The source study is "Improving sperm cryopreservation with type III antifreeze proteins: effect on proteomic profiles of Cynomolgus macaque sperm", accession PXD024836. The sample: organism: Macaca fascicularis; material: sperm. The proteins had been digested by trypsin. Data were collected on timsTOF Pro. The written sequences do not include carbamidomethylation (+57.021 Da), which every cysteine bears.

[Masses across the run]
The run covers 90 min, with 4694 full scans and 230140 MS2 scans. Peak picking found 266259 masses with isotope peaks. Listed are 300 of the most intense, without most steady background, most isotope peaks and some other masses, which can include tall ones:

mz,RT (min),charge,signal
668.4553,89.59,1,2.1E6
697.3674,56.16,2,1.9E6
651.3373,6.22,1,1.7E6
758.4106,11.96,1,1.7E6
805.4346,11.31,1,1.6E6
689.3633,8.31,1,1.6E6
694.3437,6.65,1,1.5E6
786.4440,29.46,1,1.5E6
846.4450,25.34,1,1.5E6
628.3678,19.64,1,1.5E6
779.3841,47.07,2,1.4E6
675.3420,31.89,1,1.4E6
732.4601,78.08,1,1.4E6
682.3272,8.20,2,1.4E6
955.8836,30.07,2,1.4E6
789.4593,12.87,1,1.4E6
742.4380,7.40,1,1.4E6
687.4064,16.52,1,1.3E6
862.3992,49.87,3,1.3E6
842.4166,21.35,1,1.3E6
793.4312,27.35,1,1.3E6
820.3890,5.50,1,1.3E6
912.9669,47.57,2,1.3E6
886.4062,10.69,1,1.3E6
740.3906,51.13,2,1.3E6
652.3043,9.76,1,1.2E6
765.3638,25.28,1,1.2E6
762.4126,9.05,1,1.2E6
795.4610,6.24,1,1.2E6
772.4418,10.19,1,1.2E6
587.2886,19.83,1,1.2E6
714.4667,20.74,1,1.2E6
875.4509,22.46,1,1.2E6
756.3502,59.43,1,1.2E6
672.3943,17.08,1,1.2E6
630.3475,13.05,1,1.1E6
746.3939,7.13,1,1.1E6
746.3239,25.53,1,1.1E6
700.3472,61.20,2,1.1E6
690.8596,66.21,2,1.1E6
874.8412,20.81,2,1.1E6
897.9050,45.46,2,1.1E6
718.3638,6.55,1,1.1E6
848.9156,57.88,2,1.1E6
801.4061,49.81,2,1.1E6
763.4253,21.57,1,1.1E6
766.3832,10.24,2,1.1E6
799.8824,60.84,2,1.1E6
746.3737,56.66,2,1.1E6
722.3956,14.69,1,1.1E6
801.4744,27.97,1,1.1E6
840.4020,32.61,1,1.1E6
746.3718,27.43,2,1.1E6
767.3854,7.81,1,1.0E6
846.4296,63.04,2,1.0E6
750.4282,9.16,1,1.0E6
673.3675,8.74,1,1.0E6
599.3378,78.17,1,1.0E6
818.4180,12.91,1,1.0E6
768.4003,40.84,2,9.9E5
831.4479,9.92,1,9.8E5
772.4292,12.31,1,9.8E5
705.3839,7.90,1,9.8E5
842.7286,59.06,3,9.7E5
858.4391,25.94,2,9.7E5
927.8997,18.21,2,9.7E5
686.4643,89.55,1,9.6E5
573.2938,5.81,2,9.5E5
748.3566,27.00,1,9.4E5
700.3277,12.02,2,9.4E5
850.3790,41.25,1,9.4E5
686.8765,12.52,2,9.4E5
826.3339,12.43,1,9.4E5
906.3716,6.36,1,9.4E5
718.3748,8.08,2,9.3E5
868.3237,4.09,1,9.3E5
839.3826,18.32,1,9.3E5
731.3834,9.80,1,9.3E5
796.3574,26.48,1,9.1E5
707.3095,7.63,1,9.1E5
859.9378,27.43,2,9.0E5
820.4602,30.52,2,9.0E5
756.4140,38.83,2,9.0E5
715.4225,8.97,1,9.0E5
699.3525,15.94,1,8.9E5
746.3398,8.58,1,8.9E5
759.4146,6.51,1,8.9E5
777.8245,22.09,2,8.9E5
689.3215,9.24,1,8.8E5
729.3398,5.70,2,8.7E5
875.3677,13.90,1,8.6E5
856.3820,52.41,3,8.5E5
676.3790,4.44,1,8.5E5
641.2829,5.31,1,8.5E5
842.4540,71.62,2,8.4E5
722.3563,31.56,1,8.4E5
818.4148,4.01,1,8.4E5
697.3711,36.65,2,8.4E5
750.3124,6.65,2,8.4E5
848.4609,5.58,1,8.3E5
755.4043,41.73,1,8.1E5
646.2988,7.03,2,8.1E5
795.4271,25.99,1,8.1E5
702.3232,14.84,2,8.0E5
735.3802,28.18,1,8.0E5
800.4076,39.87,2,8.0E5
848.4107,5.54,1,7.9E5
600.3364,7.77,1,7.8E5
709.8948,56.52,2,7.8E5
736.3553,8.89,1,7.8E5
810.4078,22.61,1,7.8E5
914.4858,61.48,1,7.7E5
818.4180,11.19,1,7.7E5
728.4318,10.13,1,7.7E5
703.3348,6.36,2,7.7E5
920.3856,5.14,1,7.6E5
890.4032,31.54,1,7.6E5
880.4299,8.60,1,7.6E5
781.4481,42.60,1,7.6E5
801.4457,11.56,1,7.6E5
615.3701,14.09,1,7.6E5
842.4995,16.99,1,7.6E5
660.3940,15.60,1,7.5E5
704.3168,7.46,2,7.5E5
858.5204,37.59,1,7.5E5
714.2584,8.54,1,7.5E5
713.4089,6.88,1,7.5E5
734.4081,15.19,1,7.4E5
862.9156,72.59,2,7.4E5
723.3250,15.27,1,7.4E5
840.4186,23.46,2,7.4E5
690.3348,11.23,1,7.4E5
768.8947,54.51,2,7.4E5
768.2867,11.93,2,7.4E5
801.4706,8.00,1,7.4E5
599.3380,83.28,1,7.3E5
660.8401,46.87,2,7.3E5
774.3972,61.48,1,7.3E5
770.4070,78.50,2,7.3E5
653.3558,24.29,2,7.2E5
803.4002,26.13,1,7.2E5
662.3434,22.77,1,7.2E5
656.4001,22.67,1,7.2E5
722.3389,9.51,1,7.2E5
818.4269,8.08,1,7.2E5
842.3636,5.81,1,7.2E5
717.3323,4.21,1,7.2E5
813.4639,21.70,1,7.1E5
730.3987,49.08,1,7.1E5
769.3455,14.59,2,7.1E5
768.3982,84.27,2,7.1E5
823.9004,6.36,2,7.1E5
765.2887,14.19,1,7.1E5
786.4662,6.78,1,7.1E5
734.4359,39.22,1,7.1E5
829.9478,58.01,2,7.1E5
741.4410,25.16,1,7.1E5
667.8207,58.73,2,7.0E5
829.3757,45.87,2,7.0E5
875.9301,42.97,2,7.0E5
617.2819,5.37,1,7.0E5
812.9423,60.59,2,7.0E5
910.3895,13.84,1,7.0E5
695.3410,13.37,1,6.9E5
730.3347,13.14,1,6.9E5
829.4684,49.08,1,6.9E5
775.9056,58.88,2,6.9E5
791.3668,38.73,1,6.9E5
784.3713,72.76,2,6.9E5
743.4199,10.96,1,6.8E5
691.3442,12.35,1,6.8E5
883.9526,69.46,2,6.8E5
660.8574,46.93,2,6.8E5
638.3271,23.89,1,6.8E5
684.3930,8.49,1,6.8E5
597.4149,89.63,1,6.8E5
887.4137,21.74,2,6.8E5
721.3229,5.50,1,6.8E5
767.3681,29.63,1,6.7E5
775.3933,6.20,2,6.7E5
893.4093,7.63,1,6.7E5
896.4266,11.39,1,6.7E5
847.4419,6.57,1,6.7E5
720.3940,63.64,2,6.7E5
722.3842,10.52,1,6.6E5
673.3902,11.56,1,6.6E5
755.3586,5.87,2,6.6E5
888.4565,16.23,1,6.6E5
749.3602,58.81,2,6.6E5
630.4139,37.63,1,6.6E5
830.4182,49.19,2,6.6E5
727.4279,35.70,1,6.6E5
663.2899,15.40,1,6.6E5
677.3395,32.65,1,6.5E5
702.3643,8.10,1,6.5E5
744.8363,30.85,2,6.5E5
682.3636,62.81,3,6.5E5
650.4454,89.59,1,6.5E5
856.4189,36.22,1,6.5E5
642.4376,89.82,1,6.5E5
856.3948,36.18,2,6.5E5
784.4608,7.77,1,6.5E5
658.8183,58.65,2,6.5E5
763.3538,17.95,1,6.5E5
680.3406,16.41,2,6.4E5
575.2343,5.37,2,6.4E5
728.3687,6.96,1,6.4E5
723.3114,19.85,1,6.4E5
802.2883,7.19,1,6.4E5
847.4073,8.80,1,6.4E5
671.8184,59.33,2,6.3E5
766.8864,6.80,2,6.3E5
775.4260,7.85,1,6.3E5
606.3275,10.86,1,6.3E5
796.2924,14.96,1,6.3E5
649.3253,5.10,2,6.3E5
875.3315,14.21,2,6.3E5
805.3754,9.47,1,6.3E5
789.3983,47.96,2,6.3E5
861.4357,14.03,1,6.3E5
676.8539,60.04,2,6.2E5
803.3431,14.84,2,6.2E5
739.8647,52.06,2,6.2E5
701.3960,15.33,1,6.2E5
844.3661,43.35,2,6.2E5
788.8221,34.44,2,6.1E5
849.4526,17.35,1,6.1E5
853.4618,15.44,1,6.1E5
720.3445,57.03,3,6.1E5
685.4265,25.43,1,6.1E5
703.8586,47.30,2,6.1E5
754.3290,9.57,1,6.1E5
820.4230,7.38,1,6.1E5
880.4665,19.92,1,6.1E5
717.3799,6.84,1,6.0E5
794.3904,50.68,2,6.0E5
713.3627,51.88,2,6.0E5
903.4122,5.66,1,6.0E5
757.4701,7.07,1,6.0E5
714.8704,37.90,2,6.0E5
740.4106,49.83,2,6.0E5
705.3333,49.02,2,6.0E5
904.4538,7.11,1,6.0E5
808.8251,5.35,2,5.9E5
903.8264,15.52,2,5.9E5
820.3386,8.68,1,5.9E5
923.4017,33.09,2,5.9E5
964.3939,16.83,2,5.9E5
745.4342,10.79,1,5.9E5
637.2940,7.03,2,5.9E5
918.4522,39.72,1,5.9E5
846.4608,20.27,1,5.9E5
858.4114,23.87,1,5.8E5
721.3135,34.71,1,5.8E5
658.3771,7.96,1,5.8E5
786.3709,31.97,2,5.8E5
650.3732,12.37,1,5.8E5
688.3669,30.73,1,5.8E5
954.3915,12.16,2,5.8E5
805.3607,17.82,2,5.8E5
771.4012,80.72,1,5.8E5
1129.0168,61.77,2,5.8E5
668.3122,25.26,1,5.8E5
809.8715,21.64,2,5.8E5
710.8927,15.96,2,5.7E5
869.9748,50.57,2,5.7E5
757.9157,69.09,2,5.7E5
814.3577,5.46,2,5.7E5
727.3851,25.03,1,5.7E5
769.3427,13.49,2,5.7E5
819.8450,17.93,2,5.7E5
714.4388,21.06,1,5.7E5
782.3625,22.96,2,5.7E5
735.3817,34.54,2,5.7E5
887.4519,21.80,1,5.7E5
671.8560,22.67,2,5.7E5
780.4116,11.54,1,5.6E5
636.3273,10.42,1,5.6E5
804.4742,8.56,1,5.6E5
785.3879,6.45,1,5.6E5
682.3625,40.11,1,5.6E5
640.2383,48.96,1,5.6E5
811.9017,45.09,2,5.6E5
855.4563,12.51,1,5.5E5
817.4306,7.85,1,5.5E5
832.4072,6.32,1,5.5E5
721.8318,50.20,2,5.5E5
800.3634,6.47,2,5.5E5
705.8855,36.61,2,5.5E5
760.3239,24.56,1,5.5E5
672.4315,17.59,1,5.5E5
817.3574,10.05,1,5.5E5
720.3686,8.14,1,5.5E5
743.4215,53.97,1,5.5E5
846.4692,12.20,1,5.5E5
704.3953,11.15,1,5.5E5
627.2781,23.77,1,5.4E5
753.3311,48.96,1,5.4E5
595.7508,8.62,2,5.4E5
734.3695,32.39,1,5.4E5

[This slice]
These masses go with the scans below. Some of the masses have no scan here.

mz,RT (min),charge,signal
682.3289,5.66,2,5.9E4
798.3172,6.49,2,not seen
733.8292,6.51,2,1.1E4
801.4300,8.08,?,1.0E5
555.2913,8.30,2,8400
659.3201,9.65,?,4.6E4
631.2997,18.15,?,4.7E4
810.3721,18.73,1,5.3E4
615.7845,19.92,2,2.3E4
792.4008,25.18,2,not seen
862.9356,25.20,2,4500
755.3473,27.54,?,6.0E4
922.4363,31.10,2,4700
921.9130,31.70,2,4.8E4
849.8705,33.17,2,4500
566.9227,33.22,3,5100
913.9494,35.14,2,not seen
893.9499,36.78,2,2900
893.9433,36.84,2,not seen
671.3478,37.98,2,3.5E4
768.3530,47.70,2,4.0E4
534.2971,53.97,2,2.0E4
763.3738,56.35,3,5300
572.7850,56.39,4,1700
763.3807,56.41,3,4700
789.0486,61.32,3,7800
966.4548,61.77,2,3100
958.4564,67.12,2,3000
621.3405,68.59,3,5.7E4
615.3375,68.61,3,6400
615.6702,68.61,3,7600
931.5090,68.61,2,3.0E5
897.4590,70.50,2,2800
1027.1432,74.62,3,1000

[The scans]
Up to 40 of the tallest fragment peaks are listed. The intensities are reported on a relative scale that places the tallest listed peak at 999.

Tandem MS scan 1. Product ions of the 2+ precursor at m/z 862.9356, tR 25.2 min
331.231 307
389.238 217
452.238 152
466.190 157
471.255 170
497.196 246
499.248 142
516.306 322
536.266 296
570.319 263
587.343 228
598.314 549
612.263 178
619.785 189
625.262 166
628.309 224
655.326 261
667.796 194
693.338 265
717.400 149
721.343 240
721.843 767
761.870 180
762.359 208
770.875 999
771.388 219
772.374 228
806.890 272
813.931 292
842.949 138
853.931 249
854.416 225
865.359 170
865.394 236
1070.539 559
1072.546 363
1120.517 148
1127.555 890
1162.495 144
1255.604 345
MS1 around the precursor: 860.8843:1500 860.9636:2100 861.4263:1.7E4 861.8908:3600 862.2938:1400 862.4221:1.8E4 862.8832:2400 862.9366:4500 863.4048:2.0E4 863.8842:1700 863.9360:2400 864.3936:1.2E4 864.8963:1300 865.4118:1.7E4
Candidates:
* LAVGEQGPQEEAGQLAK | secure
Ion assignments: 331.231 -> y3+, 516.306 -> y5+, 587.343 -> y6+, 1070.539 -> y10+, 1127.555 -> y11+, 1255.604 -> y12+, 628.309 -> y12++, 721.343 -> y14++, 770.875 -> y15++, 598.314 -> b6+, 655.326 -> b7+, 570.319 -> y6-NH3+, 761.870 -> y15-H2O++, 762.359 -> y15-NH3++, 452.238 -> b5-H2O+, 1120.517 -> b11-H2O+, 853.931 -> parent-H2O++, 854.416 -> parent-NH3++

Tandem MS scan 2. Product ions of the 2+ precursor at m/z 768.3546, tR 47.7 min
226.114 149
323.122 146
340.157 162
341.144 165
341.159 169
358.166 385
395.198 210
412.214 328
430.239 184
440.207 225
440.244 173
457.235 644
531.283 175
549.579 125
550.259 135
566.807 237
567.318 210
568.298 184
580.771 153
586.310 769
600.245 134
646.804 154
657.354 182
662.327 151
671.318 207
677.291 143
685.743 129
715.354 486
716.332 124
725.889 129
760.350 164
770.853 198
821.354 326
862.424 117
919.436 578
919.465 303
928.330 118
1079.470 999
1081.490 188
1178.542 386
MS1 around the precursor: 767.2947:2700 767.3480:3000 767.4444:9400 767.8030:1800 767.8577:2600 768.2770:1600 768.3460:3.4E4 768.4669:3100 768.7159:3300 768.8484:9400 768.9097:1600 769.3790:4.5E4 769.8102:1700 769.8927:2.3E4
Candidates:
* GSVNVCGFEPDQVK | secure
Ion assignments: 586.310 -> y5+, 715.354 -> y6+, 862.424 -> y7+, 919.436 -> y8+, 1079.470 -> y9+, 1178.542 -> y10+, 646.804 -> y11++, 358.166 -> b4+, 457.235 -> b5+, 821.354 -> b8+, 568.298 -> y5-H2O+, 580.771 -> y10-H2O++, 226.114 -> b3-H2O+, 340.157 -> b4-H2O+, 341.144 -> b4-NH3+, 440.207 -> b5-NH3+, 600.245 -> b6-NH3+

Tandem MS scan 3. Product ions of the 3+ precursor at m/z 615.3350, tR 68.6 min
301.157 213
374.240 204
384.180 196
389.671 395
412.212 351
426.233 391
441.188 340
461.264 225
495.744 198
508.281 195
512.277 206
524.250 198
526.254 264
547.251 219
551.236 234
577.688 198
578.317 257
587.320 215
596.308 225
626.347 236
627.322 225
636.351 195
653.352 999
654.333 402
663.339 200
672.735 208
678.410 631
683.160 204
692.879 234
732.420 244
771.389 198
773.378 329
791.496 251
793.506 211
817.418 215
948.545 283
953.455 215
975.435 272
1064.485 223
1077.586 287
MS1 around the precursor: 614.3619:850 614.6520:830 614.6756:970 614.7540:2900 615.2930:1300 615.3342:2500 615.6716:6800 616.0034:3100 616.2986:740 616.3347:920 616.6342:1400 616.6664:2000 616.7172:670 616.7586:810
Candidates:
* T[Dehydrated]LTQLNPESSLFIIASK | outside chance
* TLT[Dehydrated]QLNPESSLFIIASK | outside chance
* TLTQLNPESS[Dehydrated]LFIIASK | outside chance
* TLTQLNPES[Dehydrated]SLFIIASK | outside chance
Ion assignments (best match): 678.410 -> y6+, 791.496 -> y7+, 426.233 -> b4+, 653.352 -> b6+, 948.545 -> y9-NH3+, 1077.586 -> y10-NH3+, 587.320 -> y11-H2O++

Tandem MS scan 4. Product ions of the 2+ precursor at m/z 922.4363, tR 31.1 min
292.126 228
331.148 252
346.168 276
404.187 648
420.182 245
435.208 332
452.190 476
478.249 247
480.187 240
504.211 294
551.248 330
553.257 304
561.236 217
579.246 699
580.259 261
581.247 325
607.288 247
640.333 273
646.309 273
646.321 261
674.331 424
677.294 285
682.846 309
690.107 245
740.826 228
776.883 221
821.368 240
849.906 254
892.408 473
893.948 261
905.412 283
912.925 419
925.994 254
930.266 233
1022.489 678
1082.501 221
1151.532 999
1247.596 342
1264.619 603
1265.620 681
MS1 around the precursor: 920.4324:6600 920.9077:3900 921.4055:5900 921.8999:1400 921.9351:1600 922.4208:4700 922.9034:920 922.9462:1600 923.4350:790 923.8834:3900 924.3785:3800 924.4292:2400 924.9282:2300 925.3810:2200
Candidates:
* GSFGMVIEATDKETETK selected as M+1 | secure
Ion assignments: 478.249 -> y4+, 607.288 -> y5+, 1022.489 -> y9+, 1151.532 -> y10+, 1264.619 -> y11+, 849.906 -> y15++, 292.126 -> b3+, 480.187 -> b5+, 821.368 -> b8+, 892.408 -> b9+, 1247.596 -> y11-NH3+, 561.236 -> b6-H2O+, 674.331 -> b7-H2O+, 452.190 -> a5+, 912.925 -> parent-H2O++, 1265.620 -> y11+ isotope

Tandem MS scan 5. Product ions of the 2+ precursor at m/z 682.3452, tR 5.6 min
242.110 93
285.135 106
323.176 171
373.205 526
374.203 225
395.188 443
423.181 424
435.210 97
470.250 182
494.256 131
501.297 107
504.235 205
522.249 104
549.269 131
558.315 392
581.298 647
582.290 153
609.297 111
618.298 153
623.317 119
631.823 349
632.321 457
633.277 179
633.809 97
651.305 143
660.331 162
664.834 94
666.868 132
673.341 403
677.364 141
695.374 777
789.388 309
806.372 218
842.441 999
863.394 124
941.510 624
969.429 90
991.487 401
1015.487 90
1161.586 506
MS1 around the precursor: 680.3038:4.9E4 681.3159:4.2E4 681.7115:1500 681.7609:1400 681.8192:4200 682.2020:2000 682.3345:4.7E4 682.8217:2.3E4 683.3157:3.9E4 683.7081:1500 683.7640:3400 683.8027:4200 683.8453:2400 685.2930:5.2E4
Candidates:
* TTGYVFHGKPEK | secure
Ion assignments: 373.205 -> y3+, 501.297 -> y4+, 558.315 -> y5+, 695.374 -> y6+, 842.441 -> y7+, 941.510 -> y8+, 1161.586 -> y10+, 581.298 -> y10++, 631.823 -> y11++, 423.181 -> b4+, 522.249 -> b5+, 806.372 -> b7+, 863.394 -> b8+, 991.487 -> b9+, 609.297 -> b11++, 677.364 -> y6-H2O+, 242.110 -> b3-H2O+, 504.235 -> b5-H2O+, 651.305 -> b6-H2O+, 395.188 -> a4+, 494.256 -> a5+, 673.341 -> parent-H2O++, 323.176 -> internal-HGK, 632.321 -> y11++ isotope

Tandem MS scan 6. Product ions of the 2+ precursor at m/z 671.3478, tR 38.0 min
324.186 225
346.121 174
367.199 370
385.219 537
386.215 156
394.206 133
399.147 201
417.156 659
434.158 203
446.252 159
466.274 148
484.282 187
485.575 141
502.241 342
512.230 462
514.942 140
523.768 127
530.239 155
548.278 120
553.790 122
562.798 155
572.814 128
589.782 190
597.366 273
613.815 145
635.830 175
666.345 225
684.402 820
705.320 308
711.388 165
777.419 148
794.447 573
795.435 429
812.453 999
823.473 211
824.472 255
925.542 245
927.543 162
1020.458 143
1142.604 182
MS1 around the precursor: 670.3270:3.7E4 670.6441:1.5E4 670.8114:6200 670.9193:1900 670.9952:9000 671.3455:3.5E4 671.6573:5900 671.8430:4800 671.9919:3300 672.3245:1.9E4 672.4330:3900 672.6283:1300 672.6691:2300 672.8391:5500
Candidates:
* AEDTLQSLVHTK | secure
Ion assignments: 385.219 -> y3+, 484.282 -> y4+, 597.366 -> y5+, 684.402 -> y6+, 812.453 -> y7+, 925.542 -> y8+, 635.830 -> y11++, 417.156 -> b4+, 530.239 -> b5+, 367.199 -> y3-H2O+, 466.274 -> y4-H2O+, 794.447 -> y7-H2O+, 795.435 -> y7-NH3+, 562.798 -> y10-NH3++, 399.147 -> b4-H2O+, 512.230 -> b5-H2O+, 589.782 -> b11-NH3++, 346.121 -> internal-EDT

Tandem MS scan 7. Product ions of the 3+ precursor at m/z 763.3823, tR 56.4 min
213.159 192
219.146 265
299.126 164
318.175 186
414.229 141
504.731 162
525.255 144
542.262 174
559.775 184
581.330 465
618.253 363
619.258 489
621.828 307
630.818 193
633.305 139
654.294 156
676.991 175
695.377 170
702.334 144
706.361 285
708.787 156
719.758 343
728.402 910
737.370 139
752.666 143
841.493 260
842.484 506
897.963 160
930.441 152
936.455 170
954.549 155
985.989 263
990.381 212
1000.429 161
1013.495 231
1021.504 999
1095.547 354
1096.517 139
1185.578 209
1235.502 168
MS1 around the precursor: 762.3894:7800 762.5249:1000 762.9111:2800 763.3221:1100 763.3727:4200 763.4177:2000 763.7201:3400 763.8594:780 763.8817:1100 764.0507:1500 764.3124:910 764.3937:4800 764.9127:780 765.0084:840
Candidates:
* VFAVDQHCYDVLIFPSHLK | probable
Ion assignments: 581.330 -> y5+, 728.402 -> y6+, 841.493 -> y7+, 936.455 -> y15++, 985.989 -> y16++, 1021.504 -> y17++, 318.175 -> b3+, 1235.502 -> b10+, 618.253 -> b10++, 737.370 -> y12-H2O++, 219.146 -> a2+, 213.159 -> internal-VL

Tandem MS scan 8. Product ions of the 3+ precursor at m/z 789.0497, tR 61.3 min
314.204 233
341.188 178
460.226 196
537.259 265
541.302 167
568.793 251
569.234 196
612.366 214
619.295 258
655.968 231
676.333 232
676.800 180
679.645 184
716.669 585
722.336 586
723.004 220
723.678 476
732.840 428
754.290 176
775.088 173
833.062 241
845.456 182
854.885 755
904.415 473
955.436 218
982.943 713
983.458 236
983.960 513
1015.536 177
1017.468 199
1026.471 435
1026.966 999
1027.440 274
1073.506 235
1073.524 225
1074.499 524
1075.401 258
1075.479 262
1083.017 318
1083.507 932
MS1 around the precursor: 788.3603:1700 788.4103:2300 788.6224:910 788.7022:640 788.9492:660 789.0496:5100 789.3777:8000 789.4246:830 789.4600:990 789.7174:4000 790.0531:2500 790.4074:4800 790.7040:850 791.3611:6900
Candidates:
* SILSGTVENIDYPHYCDLLR | probable
Ion assignments: 676.333 -> y5+, 1073.524 -> y8+, 537.259 -> y8++, 732.840 -> y11++, 1026.471 -> y17++, 1083.017 -> y18++, 314.204 -> b3+, 982.943 -> b17++, 1017.468 -> y17-H2O++, 1074.499 -> y18-NH3++, 541.302 -> b6-H2O+, 1026.966 -> y17++ isotope

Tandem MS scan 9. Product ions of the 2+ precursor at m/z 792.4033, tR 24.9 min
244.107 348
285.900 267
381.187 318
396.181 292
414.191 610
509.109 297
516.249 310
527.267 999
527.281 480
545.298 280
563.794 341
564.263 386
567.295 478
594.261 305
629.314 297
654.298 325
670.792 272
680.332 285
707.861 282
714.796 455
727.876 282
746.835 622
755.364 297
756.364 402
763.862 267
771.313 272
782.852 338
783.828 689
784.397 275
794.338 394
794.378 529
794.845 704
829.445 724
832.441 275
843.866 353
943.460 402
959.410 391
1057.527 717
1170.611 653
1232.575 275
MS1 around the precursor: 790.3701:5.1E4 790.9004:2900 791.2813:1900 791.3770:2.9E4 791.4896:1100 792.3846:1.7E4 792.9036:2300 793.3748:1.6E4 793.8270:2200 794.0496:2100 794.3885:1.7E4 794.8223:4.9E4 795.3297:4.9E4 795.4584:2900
Candidates:
* IGNEINNGNIELQR | probable
Ion assignments: 545.298 -> y4+, 829.445 -> y7+, 1057.527 -> y9+, 1170.611 -> y10+, 414.191 -> b4+, 527.281 -> b5+, 755.364 -> b7+, 396.181 -> b4-H2O+, 794.378 -> b8-H2O+

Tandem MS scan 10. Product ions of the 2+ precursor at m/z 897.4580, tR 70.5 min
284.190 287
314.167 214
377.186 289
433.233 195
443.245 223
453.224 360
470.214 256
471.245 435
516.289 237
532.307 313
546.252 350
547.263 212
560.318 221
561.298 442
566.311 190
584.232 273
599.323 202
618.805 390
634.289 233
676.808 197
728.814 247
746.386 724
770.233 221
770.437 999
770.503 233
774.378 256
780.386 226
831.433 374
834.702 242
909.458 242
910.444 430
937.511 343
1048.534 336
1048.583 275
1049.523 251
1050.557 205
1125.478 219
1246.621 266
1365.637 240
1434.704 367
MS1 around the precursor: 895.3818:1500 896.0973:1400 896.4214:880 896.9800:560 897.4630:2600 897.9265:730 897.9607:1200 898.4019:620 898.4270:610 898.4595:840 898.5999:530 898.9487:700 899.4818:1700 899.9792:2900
Candidates:
* VFIAEWYDPNASLLR | outside chance
Ion assignments: 770.437 -> y7+, 443.245 -> y8++, 1048.534 -> y9+, 1434.704 -> y12+, 560.318 -> b5+, 746.386 -> b6+, 909.458 -> b7+

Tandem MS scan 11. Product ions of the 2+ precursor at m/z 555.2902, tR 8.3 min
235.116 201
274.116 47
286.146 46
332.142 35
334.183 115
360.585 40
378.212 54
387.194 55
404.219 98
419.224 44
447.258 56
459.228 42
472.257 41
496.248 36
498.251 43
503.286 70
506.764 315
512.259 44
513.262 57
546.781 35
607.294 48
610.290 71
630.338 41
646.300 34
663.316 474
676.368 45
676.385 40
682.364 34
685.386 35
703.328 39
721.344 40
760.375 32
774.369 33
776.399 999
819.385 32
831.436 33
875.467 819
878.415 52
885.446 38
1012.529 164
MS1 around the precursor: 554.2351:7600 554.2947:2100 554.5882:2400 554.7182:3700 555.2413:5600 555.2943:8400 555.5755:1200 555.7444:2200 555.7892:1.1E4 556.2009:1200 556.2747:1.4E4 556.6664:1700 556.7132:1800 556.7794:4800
Candidates:
* PHVLCVTQR | secure
Ion assignments: 404.219 -> y3+, 503.286 -> y4+, 663.316 -> y5+, 776.399 -> y6+, 875.467 -> y7+, 1012.529 -> y8+, 506.764 -> y8++, 235.116 -> b2+, 334.183 -> b3+, 607.294 -> b5+, 286.146 -> y2-NH3+, 387.194 -> y3-NH3+, 498.251 -> y8-NH3++, 459.228 -> b8-H2O++, 546.781 -> parent-NH3++, 274.116 -> internal-LC

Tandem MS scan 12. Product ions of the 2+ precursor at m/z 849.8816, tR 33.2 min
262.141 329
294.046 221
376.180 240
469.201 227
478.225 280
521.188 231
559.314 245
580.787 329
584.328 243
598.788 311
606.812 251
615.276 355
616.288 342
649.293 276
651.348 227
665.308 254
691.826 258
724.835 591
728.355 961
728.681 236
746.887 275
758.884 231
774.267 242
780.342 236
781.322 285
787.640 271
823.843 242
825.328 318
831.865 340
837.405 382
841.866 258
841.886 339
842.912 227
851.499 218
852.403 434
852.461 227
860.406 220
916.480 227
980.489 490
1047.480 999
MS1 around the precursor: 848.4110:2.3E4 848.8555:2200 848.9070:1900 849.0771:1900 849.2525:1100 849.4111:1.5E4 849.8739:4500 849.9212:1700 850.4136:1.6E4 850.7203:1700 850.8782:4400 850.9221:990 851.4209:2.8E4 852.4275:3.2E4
Candidates:
* YSSSNIGDFLHSTDR | probable
Ion assignments: 478.225 -> y4+, 615.276 -> y5+, 728.355 -> y6+, 1047.480 -> y9+, 580.787 -> y10++, 724.835 -> y13++, 521.188 -> b5-H2O+

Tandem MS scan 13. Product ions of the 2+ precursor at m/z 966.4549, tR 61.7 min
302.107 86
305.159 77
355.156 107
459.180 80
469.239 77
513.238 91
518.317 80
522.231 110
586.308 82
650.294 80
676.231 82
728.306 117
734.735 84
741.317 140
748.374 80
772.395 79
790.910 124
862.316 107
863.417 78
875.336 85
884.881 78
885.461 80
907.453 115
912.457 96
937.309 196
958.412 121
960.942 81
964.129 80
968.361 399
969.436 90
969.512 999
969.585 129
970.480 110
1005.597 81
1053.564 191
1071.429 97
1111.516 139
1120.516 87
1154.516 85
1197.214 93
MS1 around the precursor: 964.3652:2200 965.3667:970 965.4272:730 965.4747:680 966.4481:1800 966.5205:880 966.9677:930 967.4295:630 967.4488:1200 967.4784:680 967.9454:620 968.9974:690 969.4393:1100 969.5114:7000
Candidates: no peptide assigned

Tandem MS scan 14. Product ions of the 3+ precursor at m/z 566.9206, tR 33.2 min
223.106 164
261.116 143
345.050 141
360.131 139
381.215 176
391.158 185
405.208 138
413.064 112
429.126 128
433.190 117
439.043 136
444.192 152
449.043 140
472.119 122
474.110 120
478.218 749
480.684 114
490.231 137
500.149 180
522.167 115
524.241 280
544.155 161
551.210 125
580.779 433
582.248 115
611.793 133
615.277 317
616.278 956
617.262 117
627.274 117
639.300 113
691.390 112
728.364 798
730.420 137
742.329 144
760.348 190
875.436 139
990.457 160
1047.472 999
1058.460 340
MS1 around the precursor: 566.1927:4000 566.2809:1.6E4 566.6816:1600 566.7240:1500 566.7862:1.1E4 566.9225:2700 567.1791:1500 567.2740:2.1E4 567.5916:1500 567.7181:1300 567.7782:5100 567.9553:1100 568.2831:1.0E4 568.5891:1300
The same neutral mass as scan 12, at another charge and at about the same time. Shared peaks include that scan's y4+, y5+, y6+, y9+ and y10++.
Candidates:
* YSSSNIGDFLHSTDR | secure
Ion assignments: 478.218 -> y4+, 615.277 -> y5+, 728.364 -> y6+, 875.436 -> y7+, 990.457 -> y8+, 1047.472 -> y9+, 524.241 -> y9++, 580.779 -> y10++, 223.106 -> a2+

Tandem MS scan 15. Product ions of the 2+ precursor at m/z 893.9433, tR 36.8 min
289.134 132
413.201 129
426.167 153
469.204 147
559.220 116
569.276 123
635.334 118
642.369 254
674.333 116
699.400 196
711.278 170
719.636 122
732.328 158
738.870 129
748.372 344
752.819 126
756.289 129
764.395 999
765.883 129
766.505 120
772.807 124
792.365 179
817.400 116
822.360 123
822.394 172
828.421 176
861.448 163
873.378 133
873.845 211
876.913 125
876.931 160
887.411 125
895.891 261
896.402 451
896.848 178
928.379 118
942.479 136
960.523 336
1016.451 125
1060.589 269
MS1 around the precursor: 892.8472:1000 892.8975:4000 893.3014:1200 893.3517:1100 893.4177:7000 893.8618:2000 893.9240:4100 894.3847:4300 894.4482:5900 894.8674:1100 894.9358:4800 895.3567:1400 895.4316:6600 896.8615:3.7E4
Candidates:
* MQPDQQVVINCSIVR | probable
Ion assignments: 748.372 -> y6+, 861.448 -> y7+, 960.523 -> y8+, 764.395 -> y13++, 828.421 -> y14++, 711.278 -> b6-NH3+, 469.204 -> internal-QPDQ

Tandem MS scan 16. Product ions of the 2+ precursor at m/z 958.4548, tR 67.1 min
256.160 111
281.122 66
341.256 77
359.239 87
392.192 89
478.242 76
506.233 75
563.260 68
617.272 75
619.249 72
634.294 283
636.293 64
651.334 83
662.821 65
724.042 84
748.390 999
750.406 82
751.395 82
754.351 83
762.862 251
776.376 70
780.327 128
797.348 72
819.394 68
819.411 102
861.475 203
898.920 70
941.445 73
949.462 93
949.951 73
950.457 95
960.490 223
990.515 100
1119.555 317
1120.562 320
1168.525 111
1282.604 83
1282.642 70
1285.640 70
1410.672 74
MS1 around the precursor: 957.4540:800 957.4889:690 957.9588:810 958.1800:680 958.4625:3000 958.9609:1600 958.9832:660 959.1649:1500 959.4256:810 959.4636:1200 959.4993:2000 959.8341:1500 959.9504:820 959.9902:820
Candidates:
* MFLNQYEELPYEALR | secure
Ion assignments: 359.239 -> y3+, 651.334 -> y5+, 748.390 -> y6+, 861.475 -> y7+, 990.515 -> y8+, 1119.555 -> y9+, 1282.604 -> y10+, 1410.672 -> y11+, 762.862 -> y12++, 819.411 -> y13++, 392.192 -> b3+, 506.233 -> b4+, 634.294 -> b5+, 797.348 -> b6+, 1168.525 -> b9+, 754.351 -> y12-NH3++, 617.272 -> b5-NH3+, 780.327 -> b6-NH3+, 478.242 -> a4+, 949.462 -> parent-H2O++, 949.951 -> parent-NH3++, 950.457 -> parent-NH3++ isotope, 1120.562 -> y9+ isotope

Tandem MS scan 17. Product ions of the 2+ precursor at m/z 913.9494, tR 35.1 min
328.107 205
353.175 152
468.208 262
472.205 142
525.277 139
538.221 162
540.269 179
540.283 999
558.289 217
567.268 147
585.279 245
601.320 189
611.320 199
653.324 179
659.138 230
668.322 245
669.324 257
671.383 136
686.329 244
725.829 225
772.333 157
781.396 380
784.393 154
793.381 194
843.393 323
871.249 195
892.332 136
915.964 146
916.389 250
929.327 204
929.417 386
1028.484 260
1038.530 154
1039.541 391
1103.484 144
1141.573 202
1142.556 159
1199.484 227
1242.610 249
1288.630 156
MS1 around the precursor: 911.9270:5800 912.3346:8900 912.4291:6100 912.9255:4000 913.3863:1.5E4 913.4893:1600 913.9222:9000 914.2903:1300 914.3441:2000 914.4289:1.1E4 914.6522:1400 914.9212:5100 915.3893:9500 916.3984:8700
Candidates:
* EIQDVTIVSACAPPGGGR | probable
Ion assignments: 540.283 -> y6+, 611.320 -> y7+, 929.417 -> y10+, 1028.484 -> y11+, 1141.573 -> y12+, 1242.610 -> y13+, 585.279 -> b5+, 686.329 -> b6+, 353.175 -> b3-H2O+, 468.208 -> b4-H2O+, 567.268 -> b5-H2O+, 668.322 -> b6-H2O+, 781.396 -> b7-H2O+, 1038.530 -> b10-H2O+

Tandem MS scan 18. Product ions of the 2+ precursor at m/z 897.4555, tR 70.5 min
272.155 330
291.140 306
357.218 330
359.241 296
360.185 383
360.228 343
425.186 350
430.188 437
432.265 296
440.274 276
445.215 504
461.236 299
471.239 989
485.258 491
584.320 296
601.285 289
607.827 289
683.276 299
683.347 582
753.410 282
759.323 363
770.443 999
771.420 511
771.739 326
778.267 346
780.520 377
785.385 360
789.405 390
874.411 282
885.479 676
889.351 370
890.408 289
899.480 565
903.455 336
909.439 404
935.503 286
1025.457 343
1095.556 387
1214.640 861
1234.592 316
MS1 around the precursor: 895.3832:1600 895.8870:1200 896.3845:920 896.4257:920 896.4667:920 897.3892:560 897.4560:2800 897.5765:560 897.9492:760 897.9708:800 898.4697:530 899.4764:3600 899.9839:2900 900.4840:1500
Candidates:
* VFIAEWYDPNASLLR | uncertain
Ion assignments: 770.443 -> y7+, 885.479 -> y8+, 360.228 -> b3+, 909.439 -> b7+

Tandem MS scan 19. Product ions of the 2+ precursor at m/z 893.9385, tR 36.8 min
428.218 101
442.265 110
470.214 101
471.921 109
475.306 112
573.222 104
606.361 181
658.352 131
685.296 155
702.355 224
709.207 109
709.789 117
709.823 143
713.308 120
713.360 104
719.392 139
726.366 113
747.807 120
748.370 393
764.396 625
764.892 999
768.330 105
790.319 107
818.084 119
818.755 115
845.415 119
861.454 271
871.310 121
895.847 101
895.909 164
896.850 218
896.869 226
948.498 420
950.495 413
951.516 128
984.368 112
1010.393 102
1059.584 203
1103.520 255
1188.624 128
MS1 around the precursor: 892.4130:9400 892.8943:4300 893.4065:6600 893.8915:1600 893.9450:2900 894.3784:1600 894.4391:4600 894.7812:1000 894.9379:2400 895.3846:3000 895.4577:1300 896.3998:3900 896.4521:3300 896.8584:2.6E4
Same precursor as scan 15 and at about the same time. Shared peaks include scan 15's y6+, y7+ and y13++.
Candidates:
* MQPDQQVVINCSIVR | probable
Ion assignments: 748.370 -> y6+, 861.454 -> y7+, 1059.584 -> y9+, 658.352 -> y11++, 764.396 -> y13++, 764.892 -> y13++ isotope

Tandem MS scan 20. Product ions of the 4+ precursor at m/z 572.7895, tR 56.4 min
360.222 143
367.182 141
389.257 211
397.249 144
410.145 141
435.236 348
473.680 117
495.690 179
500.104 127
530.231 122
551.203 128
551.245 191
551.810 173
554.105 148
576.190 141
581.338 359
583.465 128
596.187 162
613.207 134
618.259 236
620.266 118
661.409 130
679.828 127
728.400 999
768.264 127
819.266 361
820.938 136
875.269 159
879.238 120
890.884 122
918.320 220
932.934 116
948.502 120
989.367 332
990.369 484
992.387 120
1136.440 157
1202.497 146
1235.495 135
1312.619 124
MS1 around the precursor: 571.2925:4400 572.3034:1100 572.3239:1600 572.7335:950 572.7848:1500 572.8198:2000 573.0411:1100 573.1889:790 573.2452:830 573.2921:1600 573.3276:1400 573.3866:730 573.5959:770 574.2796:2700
The same neutral mass as scan 7, at another charge and at about the same time. The peaks in common include that scan's b10+, b10++, y5+ and y6+.
Candidates:
* VFAVDQHCYDVLIFPSHLK | uncertain
Ion assignments: 397.249 -> y3+, 581.338 -> y5+, 728.400 -> y6+, 1235.495 -> b10+, 618.259 -> b10++

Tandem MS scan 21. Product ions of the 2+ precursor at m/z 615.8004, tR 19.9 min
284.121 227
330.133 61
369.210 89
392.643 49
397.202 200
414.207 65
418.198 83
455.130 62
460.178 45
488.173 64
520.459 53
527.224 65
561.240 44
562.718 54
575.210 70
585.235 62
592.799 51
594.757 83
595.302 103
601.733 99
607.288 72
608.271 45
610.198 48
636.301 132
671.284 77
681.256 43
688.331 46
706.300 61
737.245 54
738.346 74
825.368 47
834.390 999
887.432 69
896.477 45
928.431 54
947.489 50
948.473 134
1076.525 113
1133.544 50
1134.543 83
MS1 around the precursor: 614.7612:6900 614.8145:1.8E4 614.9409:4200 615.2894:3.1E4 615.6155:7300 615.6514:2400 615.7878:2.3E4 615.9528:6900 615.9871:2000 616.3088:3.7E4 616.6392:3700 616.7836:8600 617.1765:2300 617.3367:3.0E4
Candidates:
* PGELPTCESLK | secure
Ion assignments: 636.301 -> y5+, 834.390 -> y7+, 947.489 -> y8+, 1076.525 -> y9+, 1133.544 -> y10+, 284.121 -> b3+, 397.202 -> b4+, 595.302 -> b6+, 369.210 -> a4+, 607.288 -> parent-NH3++, 575.210 -> internal-PTCES

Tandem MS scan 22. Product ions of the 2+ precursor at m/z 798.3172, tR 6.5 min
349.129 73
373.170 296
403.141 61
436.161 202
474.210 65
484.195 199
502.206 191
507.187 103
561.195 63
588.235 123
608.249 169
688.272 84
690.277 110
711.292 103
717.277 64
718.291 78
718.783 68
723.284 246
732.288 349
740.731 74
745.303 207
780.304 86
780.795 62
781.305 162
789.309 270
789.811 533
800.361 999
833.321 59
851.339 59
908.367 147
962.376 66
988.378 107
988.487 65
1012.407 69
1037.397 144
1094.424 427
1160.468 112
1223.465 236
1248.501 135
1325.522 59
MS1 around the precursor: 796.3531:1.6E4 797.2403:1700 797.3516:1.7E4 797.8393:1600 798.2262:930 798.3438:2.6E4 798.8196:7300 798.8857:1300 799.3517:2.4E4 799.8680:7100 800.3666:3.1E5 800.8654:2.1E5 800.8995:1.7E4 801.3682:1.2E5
Candidates:
* VGDTEGEYHTASSEN | secure
Ion assignments: 349.129 -> y3+, 436.161 -> y4+, 608.249 -> y6+, 745.303 -> y7+, 908.367 -> y8+, 1037.397 -> y9+, 1094.424 -> y10+, 1223.465 -> y11+, 373.170 -> b4+, 502.206 -> b5+, 688.272 -> b7+, 851.339 -> b8+, 988.378 -> b9+, 1160.468 -> b11+, 732.288 -> b14++, 484.195 -> b5-H2O+, 833.321 -> b8-H2O+, 723.284 -> b14-H2O++, 474.210 -> a5+, 789.309 -> parent-H2O++, 789.811 -> parent-NH3++, 403.141 -> internal-GDTE

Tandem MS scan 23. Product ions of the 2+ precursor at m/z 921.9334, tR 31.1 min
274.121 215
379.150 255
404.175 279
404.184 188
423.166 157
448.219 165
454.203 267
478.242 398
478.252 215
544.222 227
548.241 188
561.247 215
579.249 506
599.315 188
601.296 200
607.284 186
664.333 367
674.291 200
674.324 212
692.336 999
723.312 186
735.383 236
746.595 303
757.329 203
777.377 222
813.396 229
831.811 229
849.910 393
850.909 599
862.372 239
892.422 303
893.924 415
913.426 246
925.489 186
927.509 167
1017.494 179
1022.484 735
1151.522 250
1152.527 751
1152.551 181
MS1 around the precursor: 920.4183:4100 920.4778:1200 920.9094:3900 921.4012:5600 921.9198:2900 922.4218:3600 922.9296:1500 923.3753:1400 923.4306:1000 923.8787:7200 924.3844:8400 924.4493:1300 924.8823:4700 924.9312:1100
Candidates:
* GSFGMVIEATDKETETK | secure
Ion assignments: 478.252 -> y4+, 607.284 -> y5+, 735.383 -> y6+, 1022.484 -> y9+, 1151.522 -> y10+, 849.910 -> y15++, 579.249 -> b6+, 692.336 -> b7+, 892.422 -> b9+, 274.121 -> b3-H2O+, 561.247 -> b6-H2O+, 674.324 -> b7-H2O+, 913.426 -> parent-NH3++, 423.166 -> internal-SFGM

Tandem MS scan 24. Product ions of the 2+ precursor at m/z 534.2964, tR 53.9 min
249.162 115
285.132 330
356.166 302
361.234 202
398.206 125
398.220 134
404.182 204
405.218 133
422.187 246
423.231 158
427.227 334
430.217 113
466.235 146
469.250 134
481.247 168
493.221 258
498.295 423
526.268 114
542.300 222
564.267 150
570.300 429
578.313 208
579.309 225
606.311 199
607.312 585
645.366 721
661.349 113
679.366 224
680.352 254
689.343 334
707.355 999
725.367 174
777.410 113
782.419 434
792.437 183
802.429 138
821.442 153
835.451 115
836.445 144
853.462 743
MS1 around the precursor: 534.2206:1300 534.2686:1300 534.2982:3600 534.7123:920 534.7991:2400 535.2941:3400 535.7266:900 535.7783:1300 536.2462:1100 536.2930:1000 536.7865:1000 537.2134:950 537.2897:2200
Candidates:
* TLAHFHLTK | secure
Ion assignments: 498.295 -> y4+, 645.366 -> y5+, 782.419 -> y6+, 853.462 -> y7+, 427.227 -> y7++, 423.231 -> b4+, 570.300 -> b5+, 707.355 -> b6+, 835.451 -> y7-H2O+, 836.445 -> y7-NH3+, 405.218 -> b4-H2O+, 689.343 -> b6-H2O+, 802.429 -> b7-H2O+, 542.300 -> a5+, 679.366 -> a6+, 285.132 -> internal-HF, 356.166 -> internal-AHF, 422.187 -> internal-HFH, 469.250 -> internal-LAHF

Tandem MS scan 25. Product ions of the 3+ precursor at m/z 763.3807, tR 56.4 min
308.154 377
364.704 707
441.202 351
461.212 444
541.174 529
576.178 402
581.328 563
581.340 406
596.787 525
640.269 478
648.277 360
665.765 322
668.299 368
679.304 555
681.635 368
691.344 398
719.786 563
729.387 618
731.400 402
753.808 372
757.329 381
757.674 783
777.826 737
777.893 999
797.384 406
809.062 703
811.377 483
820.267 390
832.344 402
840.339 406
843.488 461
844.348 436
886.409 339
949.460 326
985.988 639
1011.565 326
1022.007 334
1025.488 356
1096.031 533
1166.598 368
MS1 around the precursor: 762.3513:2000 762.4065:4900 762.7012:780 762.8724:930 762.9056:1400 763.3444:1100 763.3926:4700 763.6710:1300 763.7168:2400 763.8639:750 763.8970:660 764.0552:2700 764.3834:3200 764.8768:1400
Candidates:
* VFAVDQHCYDVLIFPSHLK | uncertain
Ion assignments: 581.340 -> y5+, 364.704 -> y6++, 985.988 -> y16++, 797.384 -> b7+

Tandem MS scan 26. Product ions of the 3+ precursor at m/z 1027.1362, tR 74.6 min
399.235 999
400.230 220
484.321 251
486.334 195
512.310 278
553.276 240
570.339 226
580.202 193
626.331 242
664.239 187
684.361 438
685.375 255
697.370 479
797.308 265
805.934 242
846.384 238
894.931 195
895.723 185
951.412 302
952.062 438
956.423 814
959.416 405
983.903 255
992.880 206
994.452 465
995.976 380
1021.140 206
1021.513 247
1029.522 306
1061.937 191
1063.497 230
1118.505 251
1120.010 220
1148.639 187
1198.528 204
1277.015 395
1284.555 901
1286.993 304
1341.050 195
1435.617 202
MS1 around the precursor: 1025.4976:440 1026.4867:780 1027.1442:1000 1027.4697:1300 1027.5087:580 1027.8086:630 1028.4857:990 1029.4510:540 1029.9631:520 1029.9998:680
Candidates:
* VLWLGDCDMSDSSCSSLAATLLANHSLR | probable
Ion assignments: 626.331 -> y5+, 697.370 -> y6+, 1118.505 -> y21++, 1198.528 -> y22++, 1284.555 -> y24++, 956.423 -> y26+++, 399.235 -> b3+, 512.310 -> b4+, 684.361 -> b6+, 959.416 -> b8+, 1148.639 -> y11-H2O+, 484.321 -> a4+, 1021.140 -> parent-H2O+++

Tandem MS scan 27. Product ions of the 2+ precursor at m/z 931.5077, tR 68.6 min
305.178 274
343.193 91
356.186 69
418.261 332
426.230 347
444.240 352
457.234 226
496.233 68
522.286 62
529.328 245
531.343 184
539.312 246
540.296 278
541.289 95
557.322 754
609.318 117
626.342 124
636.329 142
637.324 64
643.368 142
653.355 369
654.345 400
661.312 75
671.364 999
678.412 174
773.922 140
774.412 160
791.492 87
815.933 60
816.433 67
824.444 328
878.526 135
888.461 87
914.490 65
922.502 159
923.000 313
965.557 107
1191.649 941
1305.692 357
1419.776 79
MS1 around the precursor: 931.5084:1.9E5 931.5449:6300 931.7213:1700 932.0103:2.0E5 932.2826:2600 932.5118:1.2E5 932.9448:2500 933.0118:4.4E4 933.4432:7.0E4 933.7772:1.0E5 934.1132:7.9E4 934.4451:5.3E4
Candidates:
* TLTQLNPESSLFIIASK | secure
Ion assignments: 305.178 -> y3+, 418.261 -> y4+, 531.343 -> y5+, 678.412 -> y6+, 791.492 -> y7+, 878.526 -> y8+, 965.557 -> y9+, 1191.649 -> y11+, 1305.692 -> y12+, 653.355 -> y12++, 773.922 -> y14++, 824.444 -> y15++, 444.240 -> b4+, 557.322 -> b5+, 671.364 -> b6+, 815.933 -> y15-NH3++, 426.230 -> b4-H2O+, 539.312 -> b5-H2O+, 540.296 -> b5-NH3+, 654.345 -> b6-NH3+, 529.328 -> a5+, 643.368 -> a6+, 922.502 -> parent-H2O++, 923.000 -> parent-NH3++, 343.193 -> internal-LTQ, 356.186 -> internal-QLN, 457.234 -> internal-TQLN, 661.312 -> internal-PESSLF, 816.433 -> y15-NH3++ isotope

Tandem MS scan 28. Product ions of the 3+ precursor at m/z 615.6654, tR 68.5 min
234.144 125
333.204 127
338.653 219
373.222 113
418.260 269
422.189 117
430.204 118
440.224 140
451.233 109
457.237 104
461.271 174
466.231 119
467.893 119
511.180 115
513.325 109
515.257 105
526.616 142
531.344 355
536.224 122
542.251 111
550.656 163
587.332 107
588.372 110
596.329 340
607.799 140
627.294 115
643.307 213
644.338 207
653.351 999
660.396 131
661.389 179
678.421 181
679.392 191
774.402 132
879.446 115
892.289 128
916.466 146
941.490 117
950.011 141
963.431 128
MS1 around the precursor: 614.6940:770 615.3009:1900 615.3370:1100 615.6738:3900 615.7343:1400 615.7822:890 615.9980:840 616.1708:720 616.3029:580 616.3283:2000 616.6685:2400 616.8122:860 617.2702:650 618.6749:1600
Candidates:
* TLTQ[Ammonia-loss]LNPESSLFIIASK | outside chance
* TLTQLN[Ammonia-loss]PESSLFIIASK | outside chance
Ion assignments (best match): 234.144 -> y2+, 418.260 -> y4+, 531.344 -> y5+, 678.421 -> y6+, 596.329 -> y11++, 653.351 -> y12++, 513.325 -> y5-H2O+, 660.396 -> y6-H2O+, 661.389 -> y6-NH3+, 587.332 -> y11-H2O++, 644.338 -> y12-H2O++, 461.271 -> internal-SLFI

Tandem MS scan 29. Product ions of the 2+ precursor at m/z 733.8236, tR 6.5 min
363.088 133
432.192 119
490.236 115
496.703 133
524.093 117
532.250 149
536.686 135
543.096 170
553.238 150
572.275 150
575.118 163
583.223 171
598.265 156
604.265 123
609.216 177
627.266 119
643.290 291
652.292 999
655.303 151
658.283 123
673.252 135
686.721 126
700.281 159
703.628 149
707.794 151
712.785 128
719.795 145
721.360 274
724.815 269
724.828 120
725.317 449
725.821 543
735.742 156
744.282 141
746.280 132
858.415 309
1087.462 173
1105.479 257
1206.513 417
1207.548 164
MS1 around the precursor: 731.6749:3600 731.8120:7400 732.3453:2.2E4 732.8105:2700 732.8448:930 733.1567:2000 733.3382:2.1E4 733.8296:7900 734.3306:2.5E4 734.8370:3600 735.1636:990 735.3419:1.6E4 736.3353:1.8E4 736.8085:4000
Candidates:
* YPTSCHTACTLR | favoured
Ion assignments: 721.360 -> y6+, 858.415 -> y7+, 1105.479 -> y9+, 553.238 -> y9++, 1206.513 -> y10+, 652.292 -> y11++, 609.216 -> b5+, 746.280 -> b6+, 532.250 -> y4-NH3+, 1087.462 -> y9-H2O+, 643.290 -> y11-H2O++, 724.828 -> parent-H2O++, 725.317 -> parent-NH3++, 583.223 -> internal-PTSCH, 725.821 -> parent-NH3++ isotope

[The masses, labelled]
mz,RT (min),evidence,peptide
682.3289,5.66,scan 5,TTGYVFHGKPEK
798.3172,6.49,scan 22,VGDTEGEYHTASSEN
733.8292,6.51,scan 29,YPTSCHTACTLR (uncertain)
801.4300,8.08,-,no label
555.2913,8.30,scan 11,PHVLCVTQR
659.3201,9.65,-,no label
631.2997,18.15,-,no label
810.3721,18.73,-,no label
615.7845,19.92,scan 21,PGELPTCESLK
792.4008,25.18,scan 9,IGNEINNGNIELQR
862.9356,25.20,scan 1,LAVGEQGPQEEAGQLAK
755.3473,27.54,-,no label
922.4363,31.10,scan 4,GSFGMVIEATDKETETK selected as M+1
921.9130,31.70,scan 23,GSFGMVIEATDKETETK
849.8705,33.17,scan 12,YSSSNIGDFLHSTDR
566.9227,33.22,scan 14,YSSSNIGDFLHSTDR
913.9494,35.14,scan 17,EIQDVTIVSACAPPGGGR
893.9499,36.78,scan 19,MQPDQQVVINCSIVR
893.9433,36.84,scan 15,MQPDQQVVINCSIVR
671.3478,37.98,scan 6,AEDTLQSLVHTK
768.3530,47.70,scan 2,GSVNVCGFEPDQVK
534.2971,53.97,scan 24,TLAHFHLTK
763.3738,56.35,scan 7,VFAVDQHCYDVLIFPSHLK
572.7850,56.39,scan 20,VFAVDQHCYDVLIFPSHLK (uncertain)
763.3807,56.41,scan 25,VFAVDQHCYDVLIFPSHLK (uncertain)
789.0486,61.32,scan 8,SILSGTVENIDYPHYCDLLR
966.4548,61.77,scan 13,no label
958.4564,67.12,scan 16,MFLNQYEELPYEALR
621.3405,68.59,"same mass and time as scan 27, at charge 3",TLTQLNPESSLFIIASK
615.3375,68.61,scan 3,T[Dehydrated]LTQLNPESSLFIIASK (only a guess)
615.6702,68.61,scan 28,TLTQ[Ammonia-loss]LNPESSLFIIASK (only a guess)
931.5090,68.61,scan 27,TLTQLNPESSLFIIASK
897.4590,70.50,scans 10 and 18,VFIAEWYDPNASLLR (uncertain)
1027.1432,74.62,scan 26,VLWLGDCDMSDSSCSSLAATLLANHSLR